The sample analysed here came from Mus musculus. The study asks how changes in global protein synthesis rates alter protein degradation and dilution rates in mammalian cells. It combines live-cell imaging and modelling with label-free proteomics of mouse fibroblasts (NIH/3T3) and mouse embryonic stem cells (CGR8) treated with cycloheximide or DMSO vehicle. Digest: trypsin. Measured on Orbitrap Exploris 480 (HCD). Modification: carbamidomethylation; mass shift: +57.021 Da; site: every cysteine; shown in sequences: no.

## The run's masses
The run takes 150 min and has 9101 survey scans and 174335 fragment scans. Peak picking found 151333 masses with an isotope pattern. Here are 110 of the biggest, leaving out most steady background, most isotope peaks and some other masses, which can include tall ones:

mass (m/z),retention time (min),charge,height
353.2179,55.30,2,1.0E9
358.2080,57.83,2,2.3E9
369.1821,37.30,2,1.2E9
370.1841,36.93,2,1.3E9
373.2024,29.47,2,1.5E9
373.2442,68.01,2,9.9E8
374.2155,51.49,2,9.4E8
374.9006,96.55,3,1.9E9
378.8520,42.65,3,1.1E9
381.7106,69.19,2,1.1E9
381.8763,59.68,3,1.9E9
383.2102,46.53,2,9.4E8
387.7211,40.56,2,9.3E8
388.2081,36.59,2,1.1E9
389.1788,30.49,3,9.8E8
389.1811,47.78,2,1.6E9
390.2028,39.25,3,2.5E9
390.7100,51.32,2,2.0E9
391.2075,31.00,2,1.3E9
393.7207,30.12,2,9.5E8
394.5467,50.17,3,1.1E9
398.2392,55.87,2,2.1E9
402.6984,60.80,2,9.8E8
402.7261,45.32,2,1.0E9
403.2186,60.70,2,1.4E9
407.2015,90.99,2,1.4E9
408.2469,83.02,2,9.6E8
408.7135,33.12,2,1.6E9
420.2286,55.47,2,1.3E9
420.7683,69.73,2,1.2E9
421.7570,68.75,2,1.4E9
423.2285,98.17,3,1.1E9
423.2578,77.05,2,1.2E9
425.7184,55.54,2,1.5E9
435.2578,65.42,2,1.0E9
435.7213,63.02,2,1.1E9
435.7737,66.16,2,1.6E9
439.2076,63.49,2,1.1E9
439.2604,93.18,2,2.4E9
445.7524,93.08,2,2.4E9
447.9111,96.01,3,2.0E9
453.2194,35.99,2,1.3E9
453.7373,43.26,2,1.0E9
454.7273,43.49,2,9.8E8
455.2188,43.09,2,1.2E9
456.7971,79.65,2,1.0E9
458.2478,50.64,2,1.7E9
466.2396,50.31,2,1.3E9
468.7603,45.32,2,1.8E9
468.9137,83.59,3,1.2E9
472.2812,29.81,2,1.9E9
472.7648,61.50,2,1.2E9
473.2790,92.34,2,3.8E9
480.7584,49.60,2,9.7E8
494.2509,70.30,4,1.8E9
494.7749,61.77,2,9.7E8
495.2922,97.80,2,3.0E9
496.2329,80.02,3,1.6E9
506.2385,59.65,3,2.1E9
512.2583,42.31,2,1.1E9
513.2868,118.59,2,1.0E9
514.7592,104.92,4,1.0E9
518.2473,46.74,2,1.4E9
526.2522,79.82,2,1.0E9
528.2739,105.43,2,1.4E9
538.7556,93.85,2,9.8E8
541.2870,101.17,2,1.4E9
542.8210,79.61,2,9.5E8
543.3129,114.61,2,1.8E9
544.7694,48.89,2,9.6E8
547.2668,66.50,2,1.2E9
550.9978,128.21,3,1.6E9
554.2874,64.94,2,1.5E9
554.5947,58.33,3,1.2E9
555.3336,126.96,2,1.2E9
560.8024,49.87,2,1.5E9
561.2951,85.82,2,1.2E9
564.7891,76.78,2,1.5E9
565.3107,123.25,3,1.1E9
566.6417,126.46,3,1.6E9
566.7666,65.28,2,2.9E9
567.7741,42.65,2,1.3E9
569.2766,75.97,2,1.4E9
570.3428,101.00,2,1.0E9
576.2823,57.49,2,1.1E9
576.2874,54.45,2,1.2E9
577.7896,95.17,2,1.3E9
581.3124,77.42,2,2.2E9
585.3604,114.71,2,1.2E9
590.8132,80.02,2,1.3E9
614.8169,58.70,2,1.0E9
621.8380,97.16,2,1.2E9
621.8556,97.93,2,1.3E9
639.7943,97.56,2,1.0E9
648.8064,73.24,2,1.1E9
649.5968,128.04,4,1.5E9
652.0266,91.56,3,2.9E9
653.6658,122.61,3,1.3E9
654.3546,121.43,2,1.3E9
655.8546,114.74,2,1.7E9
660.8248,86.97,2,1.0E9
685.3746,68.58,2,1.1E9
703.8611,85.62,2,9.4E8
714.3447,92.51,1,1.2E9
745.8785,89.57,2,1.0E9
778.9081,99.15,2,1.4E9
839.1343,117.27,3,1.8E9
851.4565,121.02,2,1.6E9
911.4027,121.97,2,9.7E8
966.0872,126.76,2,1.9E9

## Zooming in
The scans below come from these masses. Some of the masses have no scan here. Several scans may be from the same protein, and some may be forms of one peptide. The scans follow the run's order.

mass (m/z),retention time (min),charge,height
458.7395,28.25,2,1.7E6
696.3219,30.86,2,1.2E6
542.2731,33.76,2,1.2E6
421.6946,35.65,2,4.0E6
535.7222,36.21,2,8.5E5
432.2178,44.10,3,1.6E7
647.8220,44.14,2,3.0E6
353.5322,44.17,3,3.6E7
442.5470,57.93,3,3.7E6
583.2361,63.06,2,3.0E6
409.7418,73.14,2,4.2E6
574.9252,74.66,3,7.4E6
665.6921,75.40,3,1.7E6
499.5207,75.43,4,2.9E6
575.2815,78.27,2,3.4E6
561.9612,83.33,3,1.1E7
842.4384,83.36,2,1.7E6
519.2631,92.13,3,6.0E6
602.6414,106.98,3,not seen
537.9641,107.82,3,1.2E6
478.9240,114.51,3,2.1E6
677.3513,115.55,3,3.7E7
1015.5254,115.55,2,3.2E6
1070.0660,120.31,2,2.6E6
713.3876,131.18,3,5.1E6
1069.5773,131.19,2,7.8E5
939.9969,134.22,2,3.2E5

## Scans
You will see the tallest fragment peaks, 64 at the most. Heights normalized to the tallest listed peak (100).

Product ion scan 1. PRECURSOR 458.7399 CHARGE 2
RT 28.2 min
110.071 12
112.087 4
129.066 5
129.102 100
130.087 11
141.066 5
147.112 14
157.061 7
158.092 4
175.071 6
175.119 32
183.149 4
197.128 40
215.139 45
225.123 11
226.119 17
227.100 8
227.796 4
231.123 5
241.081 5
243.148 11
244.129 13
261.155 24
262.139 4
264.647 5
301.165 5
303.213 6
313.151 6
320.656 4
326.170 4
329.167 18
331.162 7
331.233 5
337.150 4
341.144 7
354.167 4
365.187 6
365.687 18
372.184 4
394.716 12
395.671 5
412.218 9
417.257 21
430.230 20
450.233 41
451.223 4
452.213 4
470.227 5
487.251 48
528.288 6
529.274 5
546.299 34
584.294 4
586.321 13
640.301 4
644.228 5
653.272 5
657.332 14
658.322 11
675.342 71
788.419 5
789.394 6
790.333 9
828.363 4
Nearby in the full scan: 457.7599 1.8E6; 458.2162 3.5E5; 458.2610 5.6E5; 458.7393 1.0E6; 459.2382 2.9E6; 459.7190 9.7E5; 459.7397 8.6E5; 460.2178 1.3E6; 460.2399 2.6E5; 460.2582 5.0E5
Explained peaks:
129.102,y1-18
130.087,y1-17
147.112,y1
175.071,a2
244.129,y4^2+
261.155,y2
313.151,b3-18
326.170,int. VPE
331.162,b3
341.144,int. PEN
372.184,y3-18
412.218,b4-18
430.230,b4
450.233,precursor-17^2+
470.227,y4-17
487.251,y4
586.321,y5
Proposed sequence: SDKVPENK, probability 99%

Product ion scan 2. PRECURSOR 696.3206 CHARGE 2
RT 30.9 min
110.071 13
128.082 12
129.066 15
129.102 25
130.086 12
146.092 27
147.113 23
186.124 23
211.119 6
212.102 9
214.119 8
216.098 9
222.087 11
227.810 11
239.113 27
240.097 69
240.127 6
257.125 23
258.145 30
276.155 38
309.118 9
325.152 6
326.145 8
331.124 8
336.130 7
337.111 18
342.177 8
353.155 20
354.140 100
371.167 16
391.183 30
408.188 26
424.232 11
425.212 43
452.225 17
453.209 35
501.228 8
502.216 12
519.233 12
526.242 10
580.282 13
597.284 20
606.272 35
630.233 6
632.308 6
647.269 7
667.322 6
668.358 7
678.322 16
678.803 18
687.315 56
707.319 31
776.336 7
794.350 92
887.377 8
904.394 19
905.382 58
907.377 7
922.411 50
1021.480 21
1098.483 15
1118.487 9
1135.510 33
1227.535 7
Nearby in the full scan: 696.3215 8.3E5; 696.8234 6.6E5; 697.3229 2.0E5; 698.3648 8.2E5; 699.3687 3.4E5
Explained peaks:
129.102,y1-18
130.086,y1-17
147.113,y1
186.124,int. NV-28
214.119,int. NV
216.098,int. QS
239.113,b2-18
240.097,b2-17
257.125,b2
258.145,y2-18
276.155,y2
331.124,int. SQD
342.177,int. QNV
353.155,b3-18
354.140,b3-17
371.167,b3
391.183,y3
452.225,b4-18
453.209,b4-17
501.228,y4-18
502.216,y4-17
580.282,b5-18
606.272,y5
667.322,b6-18
687.315,precursor-18^2+
707.319,y6
776.336,y7-18
794.350,y7
904.394,y8-18
905.382,y8-17
922.411,y8
1021.480,y9
1098.483,b10-18
1118.487,y10-17
1135.510,y10
Proposed sequence: QQNVQSTSQDEK, probability 99%

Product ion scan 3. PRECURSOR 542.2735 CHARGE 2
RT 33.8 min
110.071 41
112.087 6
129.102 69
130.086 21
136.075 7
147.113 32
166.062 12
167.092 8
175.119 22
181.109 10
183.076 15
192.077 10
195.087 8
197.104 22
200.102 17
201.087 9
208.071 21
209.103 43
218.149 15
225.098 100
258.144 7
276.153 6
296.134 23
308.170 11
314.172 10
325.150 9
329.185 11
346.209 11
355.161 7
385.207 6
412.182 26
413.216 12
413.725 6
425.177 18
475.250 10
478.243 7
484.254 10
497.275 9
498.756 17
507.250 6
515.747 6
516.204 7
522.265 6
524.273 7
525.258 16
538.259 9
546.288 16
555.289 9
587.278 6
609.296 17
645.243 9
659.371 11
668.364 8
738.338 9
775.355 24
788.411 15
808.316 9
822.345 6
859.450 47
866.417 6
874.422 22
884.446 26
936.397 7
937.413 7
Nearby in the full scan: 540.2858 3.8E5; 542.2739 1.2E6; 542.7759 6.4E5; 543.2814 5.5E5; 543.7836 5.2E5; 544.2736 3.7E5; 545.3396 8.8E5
Explained peaks:
110.071,imm(H)
129.102,y1-18
130.086,y1-17
147.113,y1
181.109,int. HA-28
183.076,int. AE-18
197.104,a2
200.102,int. QA
201.087,int. AE
209.103,int. HA
218.149,y2
225.098,b2
296.134,b3
314.172,int. AEI
329.185,y3-17
346.209,y3
385.207,int. AEIA
425.177,b4
475.250,y4
498.756,y9^2+
538.259,b5
546.288,y5
609.296,b6
659.371,y6
738.338,b7
788.411,y7
859.450,y8
Proposed sequence: SHAEIAEQAK, probability 99%

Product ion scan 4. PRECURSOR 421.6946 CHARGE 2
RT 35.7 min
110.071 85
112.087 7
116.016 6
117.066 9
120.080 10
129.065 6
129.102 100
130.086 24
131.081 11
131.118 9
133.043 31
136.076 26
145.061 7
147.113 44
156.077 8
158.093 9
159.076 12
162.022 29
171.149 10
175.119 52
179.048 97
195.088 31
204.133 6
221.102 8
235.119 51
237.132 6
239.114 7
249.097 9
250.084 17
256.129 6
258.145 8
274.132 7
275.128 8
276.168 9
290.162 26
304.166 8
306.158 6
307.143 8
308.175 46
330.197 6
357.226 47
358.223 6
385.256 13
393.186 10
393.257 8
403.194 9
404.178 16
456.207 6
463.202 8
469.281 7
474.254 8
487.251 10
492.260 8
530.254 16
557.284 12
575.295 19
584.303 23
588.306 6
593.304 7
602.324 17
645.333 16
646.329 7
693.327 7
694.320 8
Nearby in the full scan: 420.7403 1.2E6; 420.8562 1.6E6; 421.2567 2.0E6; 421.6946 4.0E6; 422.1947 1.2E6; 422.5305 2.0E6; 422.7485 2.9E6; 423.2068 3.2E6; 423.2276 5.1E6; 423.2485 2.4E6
Explained peaks:
110.071,imm(H)
133.043,imm(C(cam))
179.048,y1
235.119,b2
250.084,y2
256.129,int. PSA
258.145,int. SAV
393.186,b4
492.260,b5
575.295,b6-18
593.304,b6
646.329,b7-18
Proposed sequence: HPSAVTAC, probability 95%

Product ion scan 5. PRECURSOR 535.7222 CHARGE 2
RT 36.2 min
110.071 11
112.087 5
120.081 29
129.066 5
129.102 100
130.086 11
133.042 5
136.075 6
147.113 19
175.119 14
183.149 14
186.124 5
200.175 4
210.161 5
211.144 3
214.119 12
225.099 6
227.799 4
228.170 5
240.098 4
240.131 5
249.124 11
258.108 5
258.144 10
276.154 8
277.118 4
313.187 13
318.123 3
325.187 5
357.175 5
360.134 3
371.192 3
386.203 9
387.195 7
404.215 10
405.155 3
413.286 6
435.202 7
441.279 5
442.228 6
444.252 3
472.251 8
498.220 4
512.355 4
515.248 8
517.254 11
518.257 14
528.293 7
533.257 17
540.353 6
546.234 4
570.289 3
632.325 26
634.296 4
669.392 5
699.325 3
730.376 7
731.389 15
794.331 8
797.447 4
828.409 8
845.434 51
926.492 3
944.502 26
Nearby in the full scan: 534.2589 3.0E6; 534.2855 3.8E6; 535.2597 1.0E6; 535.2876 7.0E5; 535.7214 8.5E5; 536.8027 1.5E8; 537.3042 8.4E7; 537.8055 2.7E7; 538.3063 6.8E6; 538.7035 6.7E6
Explained peaks:
120.081,imm(F)
129.102,y1-18
130.086,y1-17
133.042,imm(C(cam))
147.113,y1
249.124,a2
258.144,y2-17
277.118,b2
435.202,y3
546.234,y4-17
634.296,y5
794.331,y6
Proposed sequence: FECAQCQK, probability 98%

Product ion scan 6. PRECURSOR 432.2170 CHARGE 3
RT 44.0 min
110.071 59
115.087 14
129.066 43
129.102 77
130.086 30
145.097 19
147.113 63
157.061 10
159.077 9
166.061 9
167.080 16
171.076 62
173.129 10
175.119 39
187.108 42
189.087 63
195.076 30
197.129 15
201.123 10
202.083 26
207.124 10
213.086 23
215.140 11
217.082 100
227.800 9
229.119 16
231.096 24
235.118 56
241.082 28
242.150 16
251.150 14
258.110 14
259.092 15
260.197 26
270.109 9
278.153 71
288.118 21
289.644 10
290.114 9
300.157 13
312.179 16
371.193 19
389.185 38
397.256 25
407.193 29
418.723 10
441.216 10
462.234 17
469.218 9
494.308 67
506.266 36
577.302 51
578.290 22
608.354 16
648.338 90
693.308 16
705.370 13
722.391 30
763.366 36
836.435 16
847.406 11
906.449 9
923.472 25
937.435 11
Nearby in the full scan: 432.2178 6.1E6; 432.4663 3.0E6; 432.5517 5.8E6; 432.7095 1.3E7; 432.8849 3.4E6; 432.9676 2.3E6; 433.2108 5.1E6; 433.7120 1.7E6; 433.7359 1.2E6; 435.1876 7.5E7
Explained peaks:
110.071,imm(H)
129.102,y1-18
130.086,y1-17
147.113,y1
231.096,a2
241.082,b2-18
259.092,b2
260.197,y2
397.256,y3
418.723,y7^2+
462.234,y8^2+
494.308,y4
608.354,y5
705.370,y6-17
722.391,y6
836.435,y7
906.449,y8-17
923.472,y8
Proposed sequence: EEISNNNPHLK, probability 99%
Apparently also in the isolation window: TDAAVEMK/2 at m/z 432.71, with b2 217.082, y2 278.153, b3 288.118, y3 407.193, y4 506.266, y5 577.302, y6 648.338, y7 763.366

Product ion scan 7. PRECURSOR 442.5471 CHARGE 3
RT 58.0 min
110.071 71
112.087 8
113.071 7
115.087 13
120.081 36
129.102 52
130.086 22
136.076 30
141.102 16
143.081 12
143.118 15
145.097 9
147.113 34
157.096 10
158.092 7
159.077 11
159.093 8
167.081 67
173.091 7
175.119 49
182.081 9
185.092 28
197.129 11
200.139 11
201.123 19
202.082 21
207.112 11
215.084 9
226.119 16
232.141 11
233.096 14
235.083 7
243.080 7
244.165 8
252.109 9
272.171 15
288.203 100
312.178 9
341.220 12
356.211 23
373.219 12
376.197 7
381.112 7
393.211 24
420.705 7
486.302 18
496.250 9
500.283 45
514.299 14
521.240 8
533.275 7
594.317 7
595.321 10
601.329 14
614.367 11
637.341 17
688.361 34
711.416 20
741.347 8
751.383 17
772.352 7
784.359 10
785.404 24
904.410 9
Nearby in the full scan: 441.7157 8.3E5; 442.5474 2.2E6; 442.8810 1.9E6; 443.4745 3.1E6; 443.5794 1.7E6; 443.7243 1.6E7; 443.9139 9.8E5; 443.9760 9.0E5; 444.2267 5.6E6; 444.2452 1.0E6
Explained peaks:
110.071,imm(H)
112.087,imm(R-17)
158.092,y1-17
175.119,y1
233.096,a2
243.080,b2-18
288.203,y2
376.197,y6^2+
500.283,y4
533.275,y9^2+
637.341,y5
751.383,y6
Proposed sequence: EMSNINHPDIR, probability 99%

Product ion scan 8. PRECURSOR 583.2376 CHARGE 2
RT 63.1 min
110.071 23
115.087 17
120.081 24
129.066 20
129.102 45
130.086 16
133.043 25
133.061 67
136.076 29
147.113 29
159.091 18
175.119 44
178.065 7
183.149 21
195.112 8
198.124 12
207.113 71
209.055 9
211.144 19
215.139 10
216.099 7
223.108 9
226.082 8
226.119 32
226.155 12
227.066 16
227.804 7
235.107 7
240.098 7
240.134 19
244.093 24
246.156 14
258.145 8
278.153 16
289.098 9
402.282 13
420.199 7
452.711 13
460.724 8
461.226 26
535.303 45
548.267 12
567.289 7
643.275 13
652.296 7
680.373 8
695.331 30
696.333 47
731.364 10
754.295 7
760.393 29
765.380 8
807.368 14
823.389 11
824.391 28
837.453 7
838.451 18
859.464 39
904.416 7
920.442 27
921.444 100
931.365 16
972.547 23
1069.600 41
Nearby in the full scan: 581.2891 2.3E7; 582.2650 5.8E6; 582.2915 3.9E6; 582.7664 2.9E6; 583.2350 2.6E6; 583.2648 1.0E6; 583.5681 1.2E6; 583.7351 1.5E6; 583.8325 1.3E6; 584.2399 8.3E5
Explained peaks:
120.081,imm(F)
129.102,y1-18
130.086,y1-17
133.043,imm(C(cam))
136.076,imm(Y)
147.113,y1
207.113,a2
235.107,b2
278.153,y2
643.275,y5
931.365,y7
Proposed sequence: SFCQSYDMK, probability 99%

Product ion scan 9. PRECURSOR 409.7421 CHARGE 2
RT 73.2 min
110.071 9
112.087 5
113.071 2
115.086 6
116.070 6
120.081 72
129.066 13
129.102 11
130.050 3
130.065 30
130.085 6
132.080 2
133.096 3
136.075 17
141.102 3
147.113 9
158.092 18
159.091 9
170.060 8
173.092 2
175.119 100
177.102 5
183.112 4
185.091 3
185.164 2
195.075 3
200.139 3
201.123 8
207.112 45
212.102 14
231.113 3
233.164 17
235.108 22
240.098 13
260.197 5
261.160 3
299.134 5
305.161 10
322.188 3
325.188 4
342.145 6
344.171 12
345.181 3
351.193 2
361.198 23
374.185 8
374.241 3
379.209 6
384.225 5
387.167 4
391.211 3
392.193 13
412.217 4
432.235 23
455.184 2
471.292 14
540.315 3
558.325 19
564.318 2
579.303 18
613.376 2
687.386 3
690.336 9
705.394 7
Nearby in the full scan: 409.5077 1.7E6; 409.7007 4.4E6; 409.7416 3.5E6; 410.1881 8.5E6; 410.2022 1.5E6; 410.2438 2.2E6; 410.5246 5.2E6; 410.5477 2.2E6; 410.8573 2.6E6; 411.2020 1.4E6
Explained peaks:
120.081,imm(F)
129.102,y1-18
130.085,y1-17
147.113,y1
233.164,a2
260.197,y2
261.160,b2
299.134,int. SPN
325.188,int. PNI
374.241,y3
412.217,int. SPNI
471.292,y4
540.315,y5-18
558.325,y5
687.386,y6-18
705.394,y6
Proposed sequence: LFSPNIK, probability 99%

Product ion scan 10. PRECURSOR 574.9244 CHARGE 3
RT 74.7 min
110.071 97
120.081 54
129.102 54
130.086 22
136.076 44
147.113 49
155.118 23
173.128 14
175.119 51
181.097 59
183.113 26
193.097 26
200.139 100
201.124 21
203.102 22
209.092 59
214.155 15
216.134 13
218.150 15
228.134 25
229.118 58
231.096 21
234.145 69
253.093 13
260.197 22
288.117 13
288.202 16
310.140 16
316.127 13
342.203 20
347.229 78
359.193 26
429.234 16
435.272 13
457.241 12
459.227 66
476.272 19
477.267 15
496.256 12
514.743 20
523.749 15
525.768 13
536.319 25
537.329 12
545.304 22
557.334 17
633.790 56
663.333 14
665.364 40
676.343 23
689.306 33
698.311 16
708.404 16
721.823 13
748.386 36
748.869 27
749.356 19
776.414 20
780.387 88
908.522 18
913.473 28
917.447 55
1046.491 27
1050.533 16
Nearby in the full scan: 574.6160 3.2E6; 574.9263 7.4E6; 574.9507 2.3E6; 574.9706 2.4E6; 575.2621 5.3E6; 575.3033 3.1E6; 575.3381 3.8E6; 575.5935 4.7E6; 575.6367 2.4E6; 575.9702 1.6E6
Explained peaks:
110.071,imm(H)
120.081,imm(F)
136.076,imm(Y)
175.119,y1
203.102,int. TE-28
209.092,b2-18
231.096,int. TE
253.093,int. HD
288.117,int. TEG
288.202,y2
310.140,b3-18
435.272,y3
459.227,y7^2+
514.743,y8-18^2+
523.749,y8^2+
536.319,y4
633.790,y10^2+
665.364,y5
689.306,y11-18^2+
698.311,y11^2+
780.387,y6
917.447,y7
1046.491,y8
Proposed sequence: EPTEGYEHDETFLR, probability 99%
Apparently also in the isolation window: NLGLFQHHDAITGTAK/3 at m/z 574.97, with y1 147.113, y2 218.150, b2 228.134, y5 477.267, b5 545.304, y8 776.414, y9 913.473, y10 1050.533

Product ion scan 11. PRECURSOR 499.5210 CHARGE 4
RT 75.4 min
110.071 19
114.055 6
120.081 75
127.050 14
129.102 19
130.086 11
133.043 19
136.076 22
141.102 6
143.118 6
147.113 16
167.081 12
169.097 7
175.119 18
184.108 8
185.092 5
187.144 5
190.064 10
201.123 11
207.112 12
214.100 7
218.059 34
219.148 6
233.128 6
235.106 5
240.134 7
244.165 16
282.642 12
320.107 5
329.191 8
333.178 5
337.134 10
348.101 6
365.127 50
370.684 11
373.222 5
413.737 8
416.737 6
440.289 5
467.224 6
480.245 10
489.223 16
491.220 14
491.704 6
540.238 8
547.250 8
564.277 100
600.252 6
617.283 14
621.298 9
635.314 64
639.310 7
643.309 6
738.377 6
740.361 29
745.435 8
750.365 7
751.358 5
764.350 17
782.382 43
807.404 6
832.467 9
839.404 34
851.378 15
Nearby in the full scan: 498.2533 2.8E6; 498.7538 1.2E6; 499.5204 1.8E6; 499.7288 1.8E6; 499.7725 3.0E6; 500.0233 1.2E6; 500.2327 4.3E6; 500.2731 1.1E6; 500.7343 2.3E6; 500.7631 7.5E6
Explained peaks:
110.071,imm(H)
129.102,y1-18
130.086,y1-17
147.113,y1
201.123,a2
244.165,y2
373.222,y7^2+
416.737,y8^2+
440.289,y4
540.238,b5
621.298,b6-18
639.310,b6
738.377,b7
745.435,y7
807.404,b8-18
832.467,y8
Proposed sequence: DISHSVVSPAAVSPAHPVPK, probability 90%

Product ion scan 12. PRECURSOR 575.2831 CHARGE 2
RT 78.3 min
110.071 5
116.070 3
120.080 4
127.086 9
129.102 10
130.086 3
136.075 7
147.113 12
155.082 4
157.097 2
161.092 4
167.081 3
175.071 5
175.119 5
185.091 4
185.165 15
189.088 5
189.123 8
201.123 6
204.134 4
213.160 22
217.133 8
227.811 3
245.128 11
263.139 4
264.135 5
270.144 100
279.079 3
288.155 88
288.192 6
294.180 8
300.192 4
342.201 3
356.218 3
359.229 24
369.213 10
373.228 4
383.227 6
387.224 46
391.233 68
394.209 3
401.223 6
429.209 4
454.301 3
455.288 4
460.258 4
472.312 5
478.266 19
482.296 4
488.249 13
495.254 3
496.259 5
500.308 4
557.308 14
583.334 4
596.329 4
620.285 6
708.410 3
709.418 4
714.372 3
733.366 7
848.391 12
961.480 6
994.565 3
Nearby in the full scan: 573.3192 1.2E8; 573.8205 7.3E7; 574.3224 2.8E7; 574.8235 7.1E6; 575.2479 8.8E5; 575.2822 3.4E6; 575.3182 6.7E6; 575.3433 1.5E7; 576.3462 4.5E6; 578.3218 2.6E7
Explained peaks:
161.092,a2
175.119,y1
189.088,b2
620.285,y5
733.366,y6
848.391,y7
961.480,y8
Proposed sequence: STLDINEMAR, probability 90%

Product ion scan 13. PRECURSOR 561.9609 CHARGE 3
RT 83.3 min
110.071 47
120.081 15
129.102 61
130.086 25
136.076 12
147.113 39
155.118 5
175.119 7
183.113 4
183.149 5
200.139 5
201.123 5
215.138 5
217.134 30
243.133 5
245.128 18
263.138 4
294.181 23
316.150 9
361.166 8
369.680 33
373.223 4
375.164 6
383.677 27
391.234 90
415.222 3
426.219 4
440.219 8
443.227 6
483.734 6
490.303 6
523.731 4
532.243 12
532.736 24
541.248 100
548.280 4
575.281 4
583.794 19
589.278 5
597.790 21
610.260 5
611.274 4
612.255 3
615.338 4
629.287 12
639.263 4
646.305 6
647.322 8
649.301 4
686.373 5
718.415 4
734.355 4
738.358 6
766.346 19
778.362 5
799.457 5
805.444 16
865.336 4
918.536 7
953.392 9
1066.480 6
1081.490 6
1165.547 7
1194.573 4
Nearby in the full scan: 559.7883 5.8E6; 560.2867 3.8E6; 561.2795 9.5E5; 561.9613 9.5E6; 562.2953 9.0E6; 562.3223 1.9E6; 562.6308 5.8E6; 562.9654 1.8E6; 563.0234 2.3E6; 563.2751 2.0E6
Explained peaks:
110.071,imm(H)
120.081,imm(F)
129.102,y1-18
130.086,y1-17
147.113,y1
183.113,b2-17
200.139,b2
201.123,int. LS
217.134,int. PF-28
245.128,int. PF
294.181,y2
316.150,int. LSD
373.223,y3-18
375.164,b7-17^2+
383.677,b7^2+
391.234,y3
440.219,b8^2+
443.227,b4
483.734,b9^2+
490.303,y4
532.243,b10-18^2+
532.736,b10-17^2+
541.248,b10^2+
589.278,b11-17^2+
597.790,b11^2+
611.274,b6-18
612.255,b6-17
629.287,b6
647.322,b12^2+
718.415,y6
734.355,y13-17^2+
766.346,b7
805.444,y7
918.536,y8
1081.490,b10
1194.573,b11
Proposed sequence: KAQDEGHLSDIVPFK, probability 99%

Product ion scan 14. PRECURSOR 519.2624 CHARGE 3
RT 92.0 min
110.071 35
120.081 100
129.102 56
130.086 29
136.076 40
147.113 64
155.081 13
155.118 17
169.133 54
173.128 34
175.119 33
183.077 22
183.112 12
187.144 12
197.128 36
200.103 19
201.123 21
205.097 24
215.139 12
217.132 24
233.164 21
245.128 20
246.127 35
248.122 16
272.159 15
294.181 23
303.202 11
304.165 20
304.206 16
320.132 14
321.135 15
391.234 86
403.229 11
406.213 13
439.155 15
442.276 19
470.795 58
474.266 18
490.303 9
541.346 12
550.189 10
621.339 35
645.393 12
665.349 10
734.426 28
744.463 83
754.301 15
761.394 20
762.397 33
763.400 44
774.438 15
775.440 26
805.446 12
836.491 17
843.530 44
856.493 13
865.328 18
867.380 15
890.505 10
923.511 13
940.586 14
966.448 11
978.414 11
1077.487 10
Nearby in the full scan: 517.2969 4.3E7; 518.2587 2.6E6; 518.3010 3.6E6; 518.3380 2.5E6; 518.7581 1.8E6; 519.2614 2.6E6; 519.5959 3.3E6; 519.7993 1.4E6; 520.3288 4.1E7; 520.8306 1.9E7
Compared with scan 13, the neutral mass is about 128.10 Da lighter. Recurring here: that scan's y1, y2, y3, y4 and y7.
Explained peaks:
110.071,imm(H)
120.081,imm(F)
129.102,y1-18
130.086,y1-17
147.113,y1
183.077,b2-17
200.103,b2
294.181,y2
391.234,y3
403.229,y7^2+
439.155,int. DEGH
490.303,y4
805.446,y7
Proposed sequence: AQDEGHLSDIVPFK, probability 99%
Apparently also in the isolation window: FGVIFAGAQK/2 at m/z 519.29, with b2 205.097, b3 304.165, y5 474.266, y6 621.339, y9 890.505

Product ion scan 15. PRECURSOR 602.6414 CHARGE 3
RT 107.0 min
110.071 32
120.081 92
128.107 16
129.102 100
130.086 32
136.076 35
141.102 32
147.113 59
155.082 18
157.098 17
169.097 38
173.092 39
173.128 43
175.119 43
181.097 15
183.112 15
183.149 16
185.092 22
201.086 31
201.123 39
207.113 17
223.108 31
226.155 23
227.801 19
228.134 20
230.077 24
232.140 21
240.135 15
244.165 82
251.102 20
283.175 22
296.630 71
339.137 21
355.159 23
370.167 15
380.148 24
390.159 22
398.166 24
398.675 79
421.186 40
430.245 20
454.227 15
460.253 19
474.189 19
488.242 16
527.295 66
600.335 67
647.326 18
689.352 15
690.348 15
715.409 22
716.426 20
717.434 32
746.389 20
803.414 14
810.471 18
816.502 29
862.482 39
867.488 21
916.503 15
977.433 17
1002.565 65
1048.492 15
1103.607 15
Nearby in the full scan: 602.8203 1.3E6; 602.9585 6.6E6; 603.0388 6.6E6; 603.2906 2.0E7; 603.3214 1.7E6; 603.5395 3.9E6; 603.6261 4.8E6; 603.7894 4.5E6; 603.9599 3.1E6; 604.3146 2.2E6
Explained peaks:
120.081,imm(F)
173.092,a2
175.119,y1
201.086,b2
207.113,y4-17^2+
430.245,y4
527.295,y5
746.389,y13^2+
1048.492,y9
Proposed sequence: EALAPFKDFMQPPASR as its M+1 isotope, probability 65%

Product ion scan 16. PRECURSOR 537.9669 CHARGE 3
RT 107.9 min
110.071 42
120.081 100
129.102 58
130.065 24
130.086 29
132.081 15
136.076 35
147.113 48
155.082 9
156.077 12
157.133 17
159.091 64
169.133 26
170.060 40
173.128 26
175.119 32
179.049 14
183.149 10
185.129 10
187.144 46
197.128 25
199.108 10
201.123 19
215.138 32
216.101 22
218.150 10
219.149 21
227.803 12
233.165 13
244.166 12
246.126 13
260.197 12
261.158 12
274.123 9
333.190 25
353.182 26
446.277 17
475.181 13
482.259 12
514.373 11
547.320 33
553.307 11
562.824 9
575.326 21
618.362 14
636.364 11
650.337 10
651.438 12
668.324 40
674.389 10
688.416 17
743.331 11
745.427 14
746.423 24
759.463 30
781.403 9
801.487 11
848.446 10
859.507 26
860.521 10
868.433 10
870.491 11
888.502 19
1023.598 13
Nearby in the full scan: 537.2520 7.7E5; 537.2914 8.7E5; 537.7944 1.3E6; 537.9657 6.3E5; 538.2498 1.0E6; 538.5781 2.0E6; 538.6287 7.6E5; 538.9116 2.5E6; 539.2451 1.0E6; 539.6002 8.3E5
Explained peaks:
110.071,imm(H)
120.081,imm(F)
175.119,y1
446.277,y8-17^2+
514.373,y4
562.824,y10^2+
636.364,y11^2+
651.438,y5
1023.598,y9
Proposed sequence: SGPVFTDSGIHIILR, probability 80%

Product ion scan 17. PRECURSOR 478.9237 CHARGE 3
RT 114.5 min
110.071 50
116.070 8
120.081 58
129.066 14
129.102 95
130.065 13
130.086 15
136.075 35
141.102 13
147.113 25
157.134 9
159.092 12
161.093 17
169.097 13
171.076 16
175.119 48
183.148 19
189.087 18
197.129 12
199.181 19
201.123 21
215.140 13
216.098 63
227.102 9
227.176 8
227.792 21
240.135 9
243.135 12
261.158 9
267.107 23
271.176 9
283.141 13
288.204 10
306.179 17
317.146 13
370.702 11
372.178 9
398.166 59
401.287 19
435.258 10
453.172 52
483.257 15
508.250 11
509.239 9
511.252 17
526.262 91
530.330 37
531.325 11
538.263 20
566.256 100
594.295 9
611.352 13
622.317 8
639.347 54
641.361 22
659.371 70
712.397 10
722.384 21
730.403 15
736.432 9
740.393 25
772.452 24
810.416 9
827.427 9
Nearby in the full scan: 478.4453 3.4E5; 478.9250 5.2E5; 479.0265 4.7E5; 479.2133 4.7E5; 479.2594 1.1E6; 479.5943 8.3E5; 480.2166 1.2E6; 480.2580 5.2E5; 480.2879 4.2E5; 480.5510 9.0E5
Explained peaks:
110.071,imm(H)
175.119,y1
267.107,b2
271.176,y2-17
288.204,y2
372.178,int. LEE
401.287,y3
435.258,y7^2+
453.172,b4
530.330,y4
538.263,a5
566.256,b5
641.361,y5-18
659.371,y5
772.452,y6
Proposed sequence: HEGELPLEELLR, probability 99%

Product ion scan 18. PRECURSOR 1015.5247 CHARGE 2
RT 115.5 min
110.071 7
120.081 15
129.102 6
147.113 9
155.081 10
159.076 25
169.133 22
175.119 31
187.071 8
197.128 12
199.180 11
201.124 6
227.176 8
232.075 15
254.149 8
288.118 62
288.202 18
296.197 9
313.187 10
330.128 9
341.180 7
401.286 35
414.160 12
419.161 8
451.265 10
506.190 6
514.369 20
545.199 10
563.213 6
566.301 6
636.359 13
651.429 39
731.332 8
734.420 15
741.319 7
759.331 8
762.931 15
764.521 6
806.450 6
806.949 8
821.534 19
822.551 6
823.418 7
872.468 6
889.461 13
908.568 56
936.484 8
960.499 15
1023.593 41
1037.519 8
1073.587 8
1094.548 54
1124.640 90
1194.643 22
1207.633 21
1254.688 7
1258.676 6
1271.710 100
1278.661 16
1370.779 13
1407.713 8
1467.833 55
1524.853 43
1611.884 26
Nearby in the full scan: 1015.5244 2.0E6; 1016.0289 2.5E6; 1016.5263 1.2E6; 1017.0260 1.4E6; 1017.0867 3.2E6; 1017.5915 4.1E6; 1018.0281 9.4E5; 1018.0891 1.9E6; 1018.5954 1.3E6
Explained peaks:
110.071,imm(H)
120.081,imm(F)
155.081,int. GP
159.076,b2
169.133,int. PV-28
175.119,y1
187.071,int. GE
197.128,int. PV
199.180,int. II-28
227.176,int. II
254.149,int. GPV
288.118,b3
288.202,y2
341.180,int. SGPV
401.286,y3
419.161,b4
506.190,b5
514.369,y4
545.199,b6-18
563.213,b6
636.359,y11^2+
651.429,y5
734.420,y13^2+
741.319,b8-18
759.331,b8
762.931,y14^2+
764.521,y6
806.450,y15^2+
806.949,y15^2+ 13C
821.534,y7
908.568,y8
936.484,y17^2+
1023.593,y9
1124.640,y10
1254.688,y11-17
1271.710,y11
1370.779,y12
1467.833,y13
1524.853,y14
1611.884,y15
Proposed sequence: TGEMSGPVFTDSGIHIILR, probability 99%

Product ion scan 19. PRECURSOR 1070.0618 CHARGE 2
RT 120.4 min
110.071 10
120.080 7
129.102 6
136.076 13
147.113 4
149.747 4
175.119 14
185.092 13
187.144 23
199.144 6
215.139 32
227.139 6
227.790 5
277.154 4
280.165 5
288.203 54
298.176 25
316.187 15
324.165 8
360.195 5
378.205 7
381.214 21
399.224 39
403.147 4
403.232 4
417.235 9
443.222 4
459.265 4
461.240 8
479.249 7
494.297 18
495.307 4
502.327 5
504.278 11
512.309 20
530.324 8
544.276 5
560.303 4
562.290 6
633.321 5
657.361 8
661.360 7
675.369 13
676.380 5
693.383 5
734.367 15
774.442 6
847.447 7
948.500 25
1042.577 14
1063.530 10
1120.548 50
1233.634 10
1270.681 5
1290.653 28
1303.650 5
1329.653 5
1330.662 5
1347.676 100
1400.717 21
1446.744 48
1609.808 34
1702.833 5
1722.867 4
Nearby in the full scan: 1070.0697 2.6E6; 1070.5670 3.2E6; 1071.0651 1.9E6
Explained peaks:
136.076,imm(Y)
175.119,y1
187.144,a2
215.139,b2
277.154,int. LY
288.203,y2
298.176,b3-18
316.187,b3
360.195,int. TLY-18
378.205,int. TLY
399.224,b4-18
403.232,y3
417.235,b4
479.249,int. TTLY
502.327,a5
504.278,y4
512.309,b5-18
530.324,b5
633.321,y5
675.369,b6-18
693.383,b6
734.367,y6
774.442,b7-18
847.447,y7
948.500,y8
1063.530,y9
1120.548,y10
1233.634,y11
1290.653,y12
1347.676,y13
1446.744,y14
1609.808,y15
Proposed sequence: TITTLYVGGLGDTITETDLR, probability 99%

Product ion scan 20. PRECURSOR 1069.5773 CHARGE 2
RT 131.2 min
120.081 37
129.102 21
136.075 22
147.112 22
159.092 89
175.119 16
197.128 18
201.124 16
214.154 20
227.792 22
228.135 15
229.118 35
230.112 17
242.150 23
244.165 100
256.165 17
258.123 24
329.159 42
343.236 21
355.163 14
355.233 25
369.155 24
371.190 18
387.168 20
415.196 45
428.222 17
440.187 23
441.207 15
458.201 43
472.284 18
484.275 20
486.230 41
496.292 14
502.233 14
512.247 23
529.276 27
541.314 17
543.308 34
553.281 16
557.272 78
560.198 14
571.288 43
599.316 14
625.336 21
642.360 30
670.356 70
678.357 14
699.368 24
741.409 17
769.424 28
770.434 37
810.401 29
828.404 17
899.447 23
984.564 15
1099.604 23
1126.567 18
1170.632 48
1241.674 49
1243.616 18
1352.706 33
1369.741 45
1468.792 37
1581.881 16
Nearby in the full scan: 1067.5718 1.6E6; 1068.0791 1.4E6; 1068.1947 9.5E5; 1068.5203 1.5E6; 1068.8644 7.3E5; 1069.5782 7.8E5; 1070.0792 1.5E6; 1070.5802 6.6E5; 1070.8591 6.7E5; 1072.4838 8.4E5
Explained peaks:
129.102,y1-18
147.112,y1
159.092,imm(W)
197.128,int. VP
201.124,a2
228.135,int. VQ
229.118,b2
244.165,y2
256.165,int. AAL
258.123,int. WA
329.159,int. WAA
343.236,y3
355.233,int. AALV
369.155,int. EWA-18
387.168,int. EWA
415.196,b3
458.201,int. EWAA
472.284,y4
486.230,b4
529.276,a5
543.308,y5
557.272,b5
642.360,a6
670.356,b6
769.424,b7
770.434,y7
984.564,y9
1099.604,y10
1170.632,y11
1241.674,y12
1352.706,y13-17
1369.741,y13
1468.792,y14
1581.881,y15
Proposed sequence: VEWAALVQAADTLNLAEVPK, probability 99%

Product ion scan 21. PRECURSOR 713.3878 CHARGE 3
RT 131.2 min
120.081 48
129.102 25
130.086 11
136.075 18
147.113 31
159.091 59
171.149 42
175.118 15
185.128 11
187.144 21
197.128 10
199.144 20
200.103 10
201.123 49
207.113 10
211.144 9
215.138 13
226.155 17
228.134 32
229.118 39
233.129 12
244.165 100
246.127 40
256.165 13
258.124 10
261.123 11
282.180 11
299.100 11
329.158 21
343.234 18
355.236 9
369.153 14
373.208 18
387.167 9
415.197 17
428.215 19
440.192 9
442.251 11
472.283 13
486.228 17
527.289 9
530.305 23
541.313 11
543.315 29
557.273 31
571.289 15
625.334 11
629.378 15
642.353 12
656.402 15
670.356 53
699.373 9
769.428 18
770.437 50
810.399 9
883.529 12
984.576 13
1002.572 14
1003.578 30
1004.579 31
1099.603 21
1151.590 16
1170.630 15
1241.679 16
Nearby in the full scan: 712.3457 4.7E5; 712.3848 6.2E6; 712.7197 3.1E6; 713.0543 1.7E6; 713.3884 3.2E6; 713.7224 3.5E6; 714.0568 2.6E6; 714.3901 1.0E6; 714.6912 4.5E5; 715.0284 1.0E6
Same neutral mass as scan 20, at another charge and at about the same time. Recurring here: that scan's y3, y4, y5, y7, y9, y10, y11 and y12.
Explained peaks:
129.102,y1-18
130.086,y1-17
147.113,y1
159.091,imm(W)
185.128,int. AL
187.144,int. TL-28
197.128,int. VP
200.103,int. QA
201.123,a2
215.138,int. TL
226.155,y2-18
228.134,int. VQ
229.118,b2
244.165,y2
256.165,int. AAL
258.124,int. WA
329.158,int. WAA
343.234,y3
355.236,int. AALV
369.153,int. EWA-18
387.167,int. EWA
415.197,b3
428.215,int. NLAE
472.283,y4
486.228,b4
543.315,y5
557.273,b5
656.402,y6
670.356,b6
769.428,b7
770.437,y7
883.529,y8
984.576,y9
1099.603,y10
1170.630,y11
1241.679,y12
Proposed sequence: VEWAALVQAADTLNLAEVPK, probability 99%

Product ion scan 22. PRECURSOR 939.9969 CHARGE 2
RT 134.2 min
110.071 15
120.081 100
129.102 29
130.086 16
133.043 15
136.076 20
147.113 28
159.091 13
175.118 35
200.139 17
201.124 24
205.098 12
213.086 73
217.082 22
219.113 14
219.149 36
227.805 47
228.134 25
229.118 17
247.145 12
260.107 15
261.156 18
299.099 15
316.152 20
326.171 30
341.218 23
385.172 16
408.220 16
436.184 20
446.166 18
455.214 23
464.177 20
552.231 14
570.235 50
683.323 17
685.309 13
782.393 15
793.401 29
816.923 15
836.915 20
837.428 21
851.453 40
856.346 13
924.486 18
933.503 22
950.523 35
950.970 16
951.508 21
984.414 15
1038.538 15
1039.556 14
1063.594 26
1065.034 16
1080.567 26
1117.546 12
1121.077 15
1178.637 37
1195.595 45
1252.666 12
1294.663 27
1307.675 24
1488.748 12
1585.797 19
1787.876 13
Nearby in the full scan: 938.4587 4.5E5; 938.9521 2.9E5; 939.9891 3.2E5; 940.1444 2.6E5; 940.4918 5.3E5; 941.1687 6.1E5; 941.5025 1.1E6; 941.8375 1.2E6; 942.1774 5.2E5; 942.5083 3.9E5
Explained peaks:
120.081,imm(F)
129.102,y1-18
130.086,y1-17
147.113,y1
219.149,a2
247.145,b2
326.171,int. PDL
455.214,int. PDLE
683.323,int. PDLEDI
816.923,y14^2+
851.453,y7
933.503,y8-17
950.523,y8
1178.637,y10
1307.675,y11
Proposed sequence: FVPDLEDIVSFEELVK, probability 90%
Apparently also in the isolation window: DGSGFLINLIDSPGHVDFSSEVTAALR/3 at m/z 939.81, with y1 175.118, b5 464.177, y10 1080.567, y11 1195.595, y12 1294.663, y14 1488.748, y15 1585.797

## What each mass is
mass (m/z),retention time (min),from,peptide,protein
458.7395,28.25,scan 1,SDKVPENK,Copg1 (or a close relative)
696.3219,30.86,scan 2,QQNVQSTSQDEK,Washc4
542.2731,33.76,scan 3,SHAEIAEQAK,Srcap
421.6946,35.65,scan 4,HPSAVTAC,Copg1 (or a close relative)
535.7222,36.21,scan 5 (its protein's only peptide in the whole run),FECAQCQK,Sp2 (rests on one peptide)
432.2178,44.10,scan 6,EEISNNNPHLK,Grpel1
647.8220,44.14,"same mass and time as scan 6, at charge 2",EEISNNNPHLK,Grpel1
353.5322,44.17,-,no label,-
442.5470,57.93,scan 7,EMSNINHPDIR,Mon2
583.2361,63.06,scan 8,SFCQSYDMK,Mon2
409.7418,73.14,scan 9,LFSPNIK,Mon2
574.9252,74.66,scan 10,EPTEGYEHDETFLR,Trmt112
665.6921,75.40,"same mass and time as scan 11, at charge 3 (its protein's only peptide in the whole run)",DISHSVVSPAAVSPAHPVPK,Metap1d (rests on one peptide)
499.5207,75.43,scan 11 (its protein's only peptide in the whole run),DISHSVVSPAAVSPAHPVPK,Metap1d (rests on one peptide)
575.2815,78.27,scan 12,STLDINEMAR,Specc1l
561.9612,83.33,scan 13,KAQDEGHLSDIVPFK,Hadhb
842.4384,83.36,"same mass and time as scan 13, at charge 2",KAQDEGHLSDIVPFK,Hadhb
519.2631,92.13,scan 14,AQDEGHLSDIVPFK,Hadhb
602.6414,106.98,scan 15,EALAPFKDFMQPPASR as its M+1 isotope (uncertain),"Mon2, if the peptide is right"
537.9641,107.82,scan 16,SGPVFTDSGIHIILR (uncertain),"Pin1, if the peptide is right"
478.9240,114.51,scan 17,HEGELPLEELLR,Srcap
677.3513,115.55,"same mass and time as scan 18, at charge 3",TGEMSGPVFTDSGIHIILR,Pin1
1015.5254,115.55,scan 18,TGEMSGPVFTDSGIHIILR,Pin1
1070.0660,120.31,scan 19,TITTLYVGGLGDTITETDLR,Rbm22
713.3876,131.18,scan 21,VEWAALVQAADTLNLAEVPK,Trmt112
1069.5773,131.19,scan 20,VEWAALVQAADTLNLAEVPK,Trmt112
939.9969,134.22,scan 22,FVPDLEDIVSFEELVK,Washc4

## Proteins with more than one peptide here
- Scans 1 and 4: 2 peptides of Coatomer subunit gamma-1 (Copg1, Q9QZE5). These scans cover residues 318-325 and 816-823 of its 874 residues. Each could also come from a close relative.
- Scans 2 and 22: 2 peptides of WASH complex subunit 4 (Washc4, Q3UMB9). These scans cover residues 943-958 and 1090-1101 of its 1173 residues.
- Scans 3 and 17: 2 peptides of Snf2-related CREBBP activator protein (Srcap, A0A087WQ44). These scans cover residues 92-101 and 326-337 of its 3271 residues.
- Scans 7, 8 and 9: 3 peptides of Protein MON2 homolog (Mon2, Q80TL7). These scans cover residues 281-287, 370-378 and 869-879 of its 1715 residues. Scan 15 may belong here too.
- Scans 10, 20 and 21: 2 peptides of Multifunctional methyltransferase subunit TRM112-like protein (Trmt112, Q9DCG9). These scans cover residues 49-82 of its 125 residues.
- Scans 13 and 14: 2 peptides of Trifunctional enzyme subunit beta, mitochondrial (Hadhb, Q99JY0). These scans cover residues 255-269 of its 475 residues.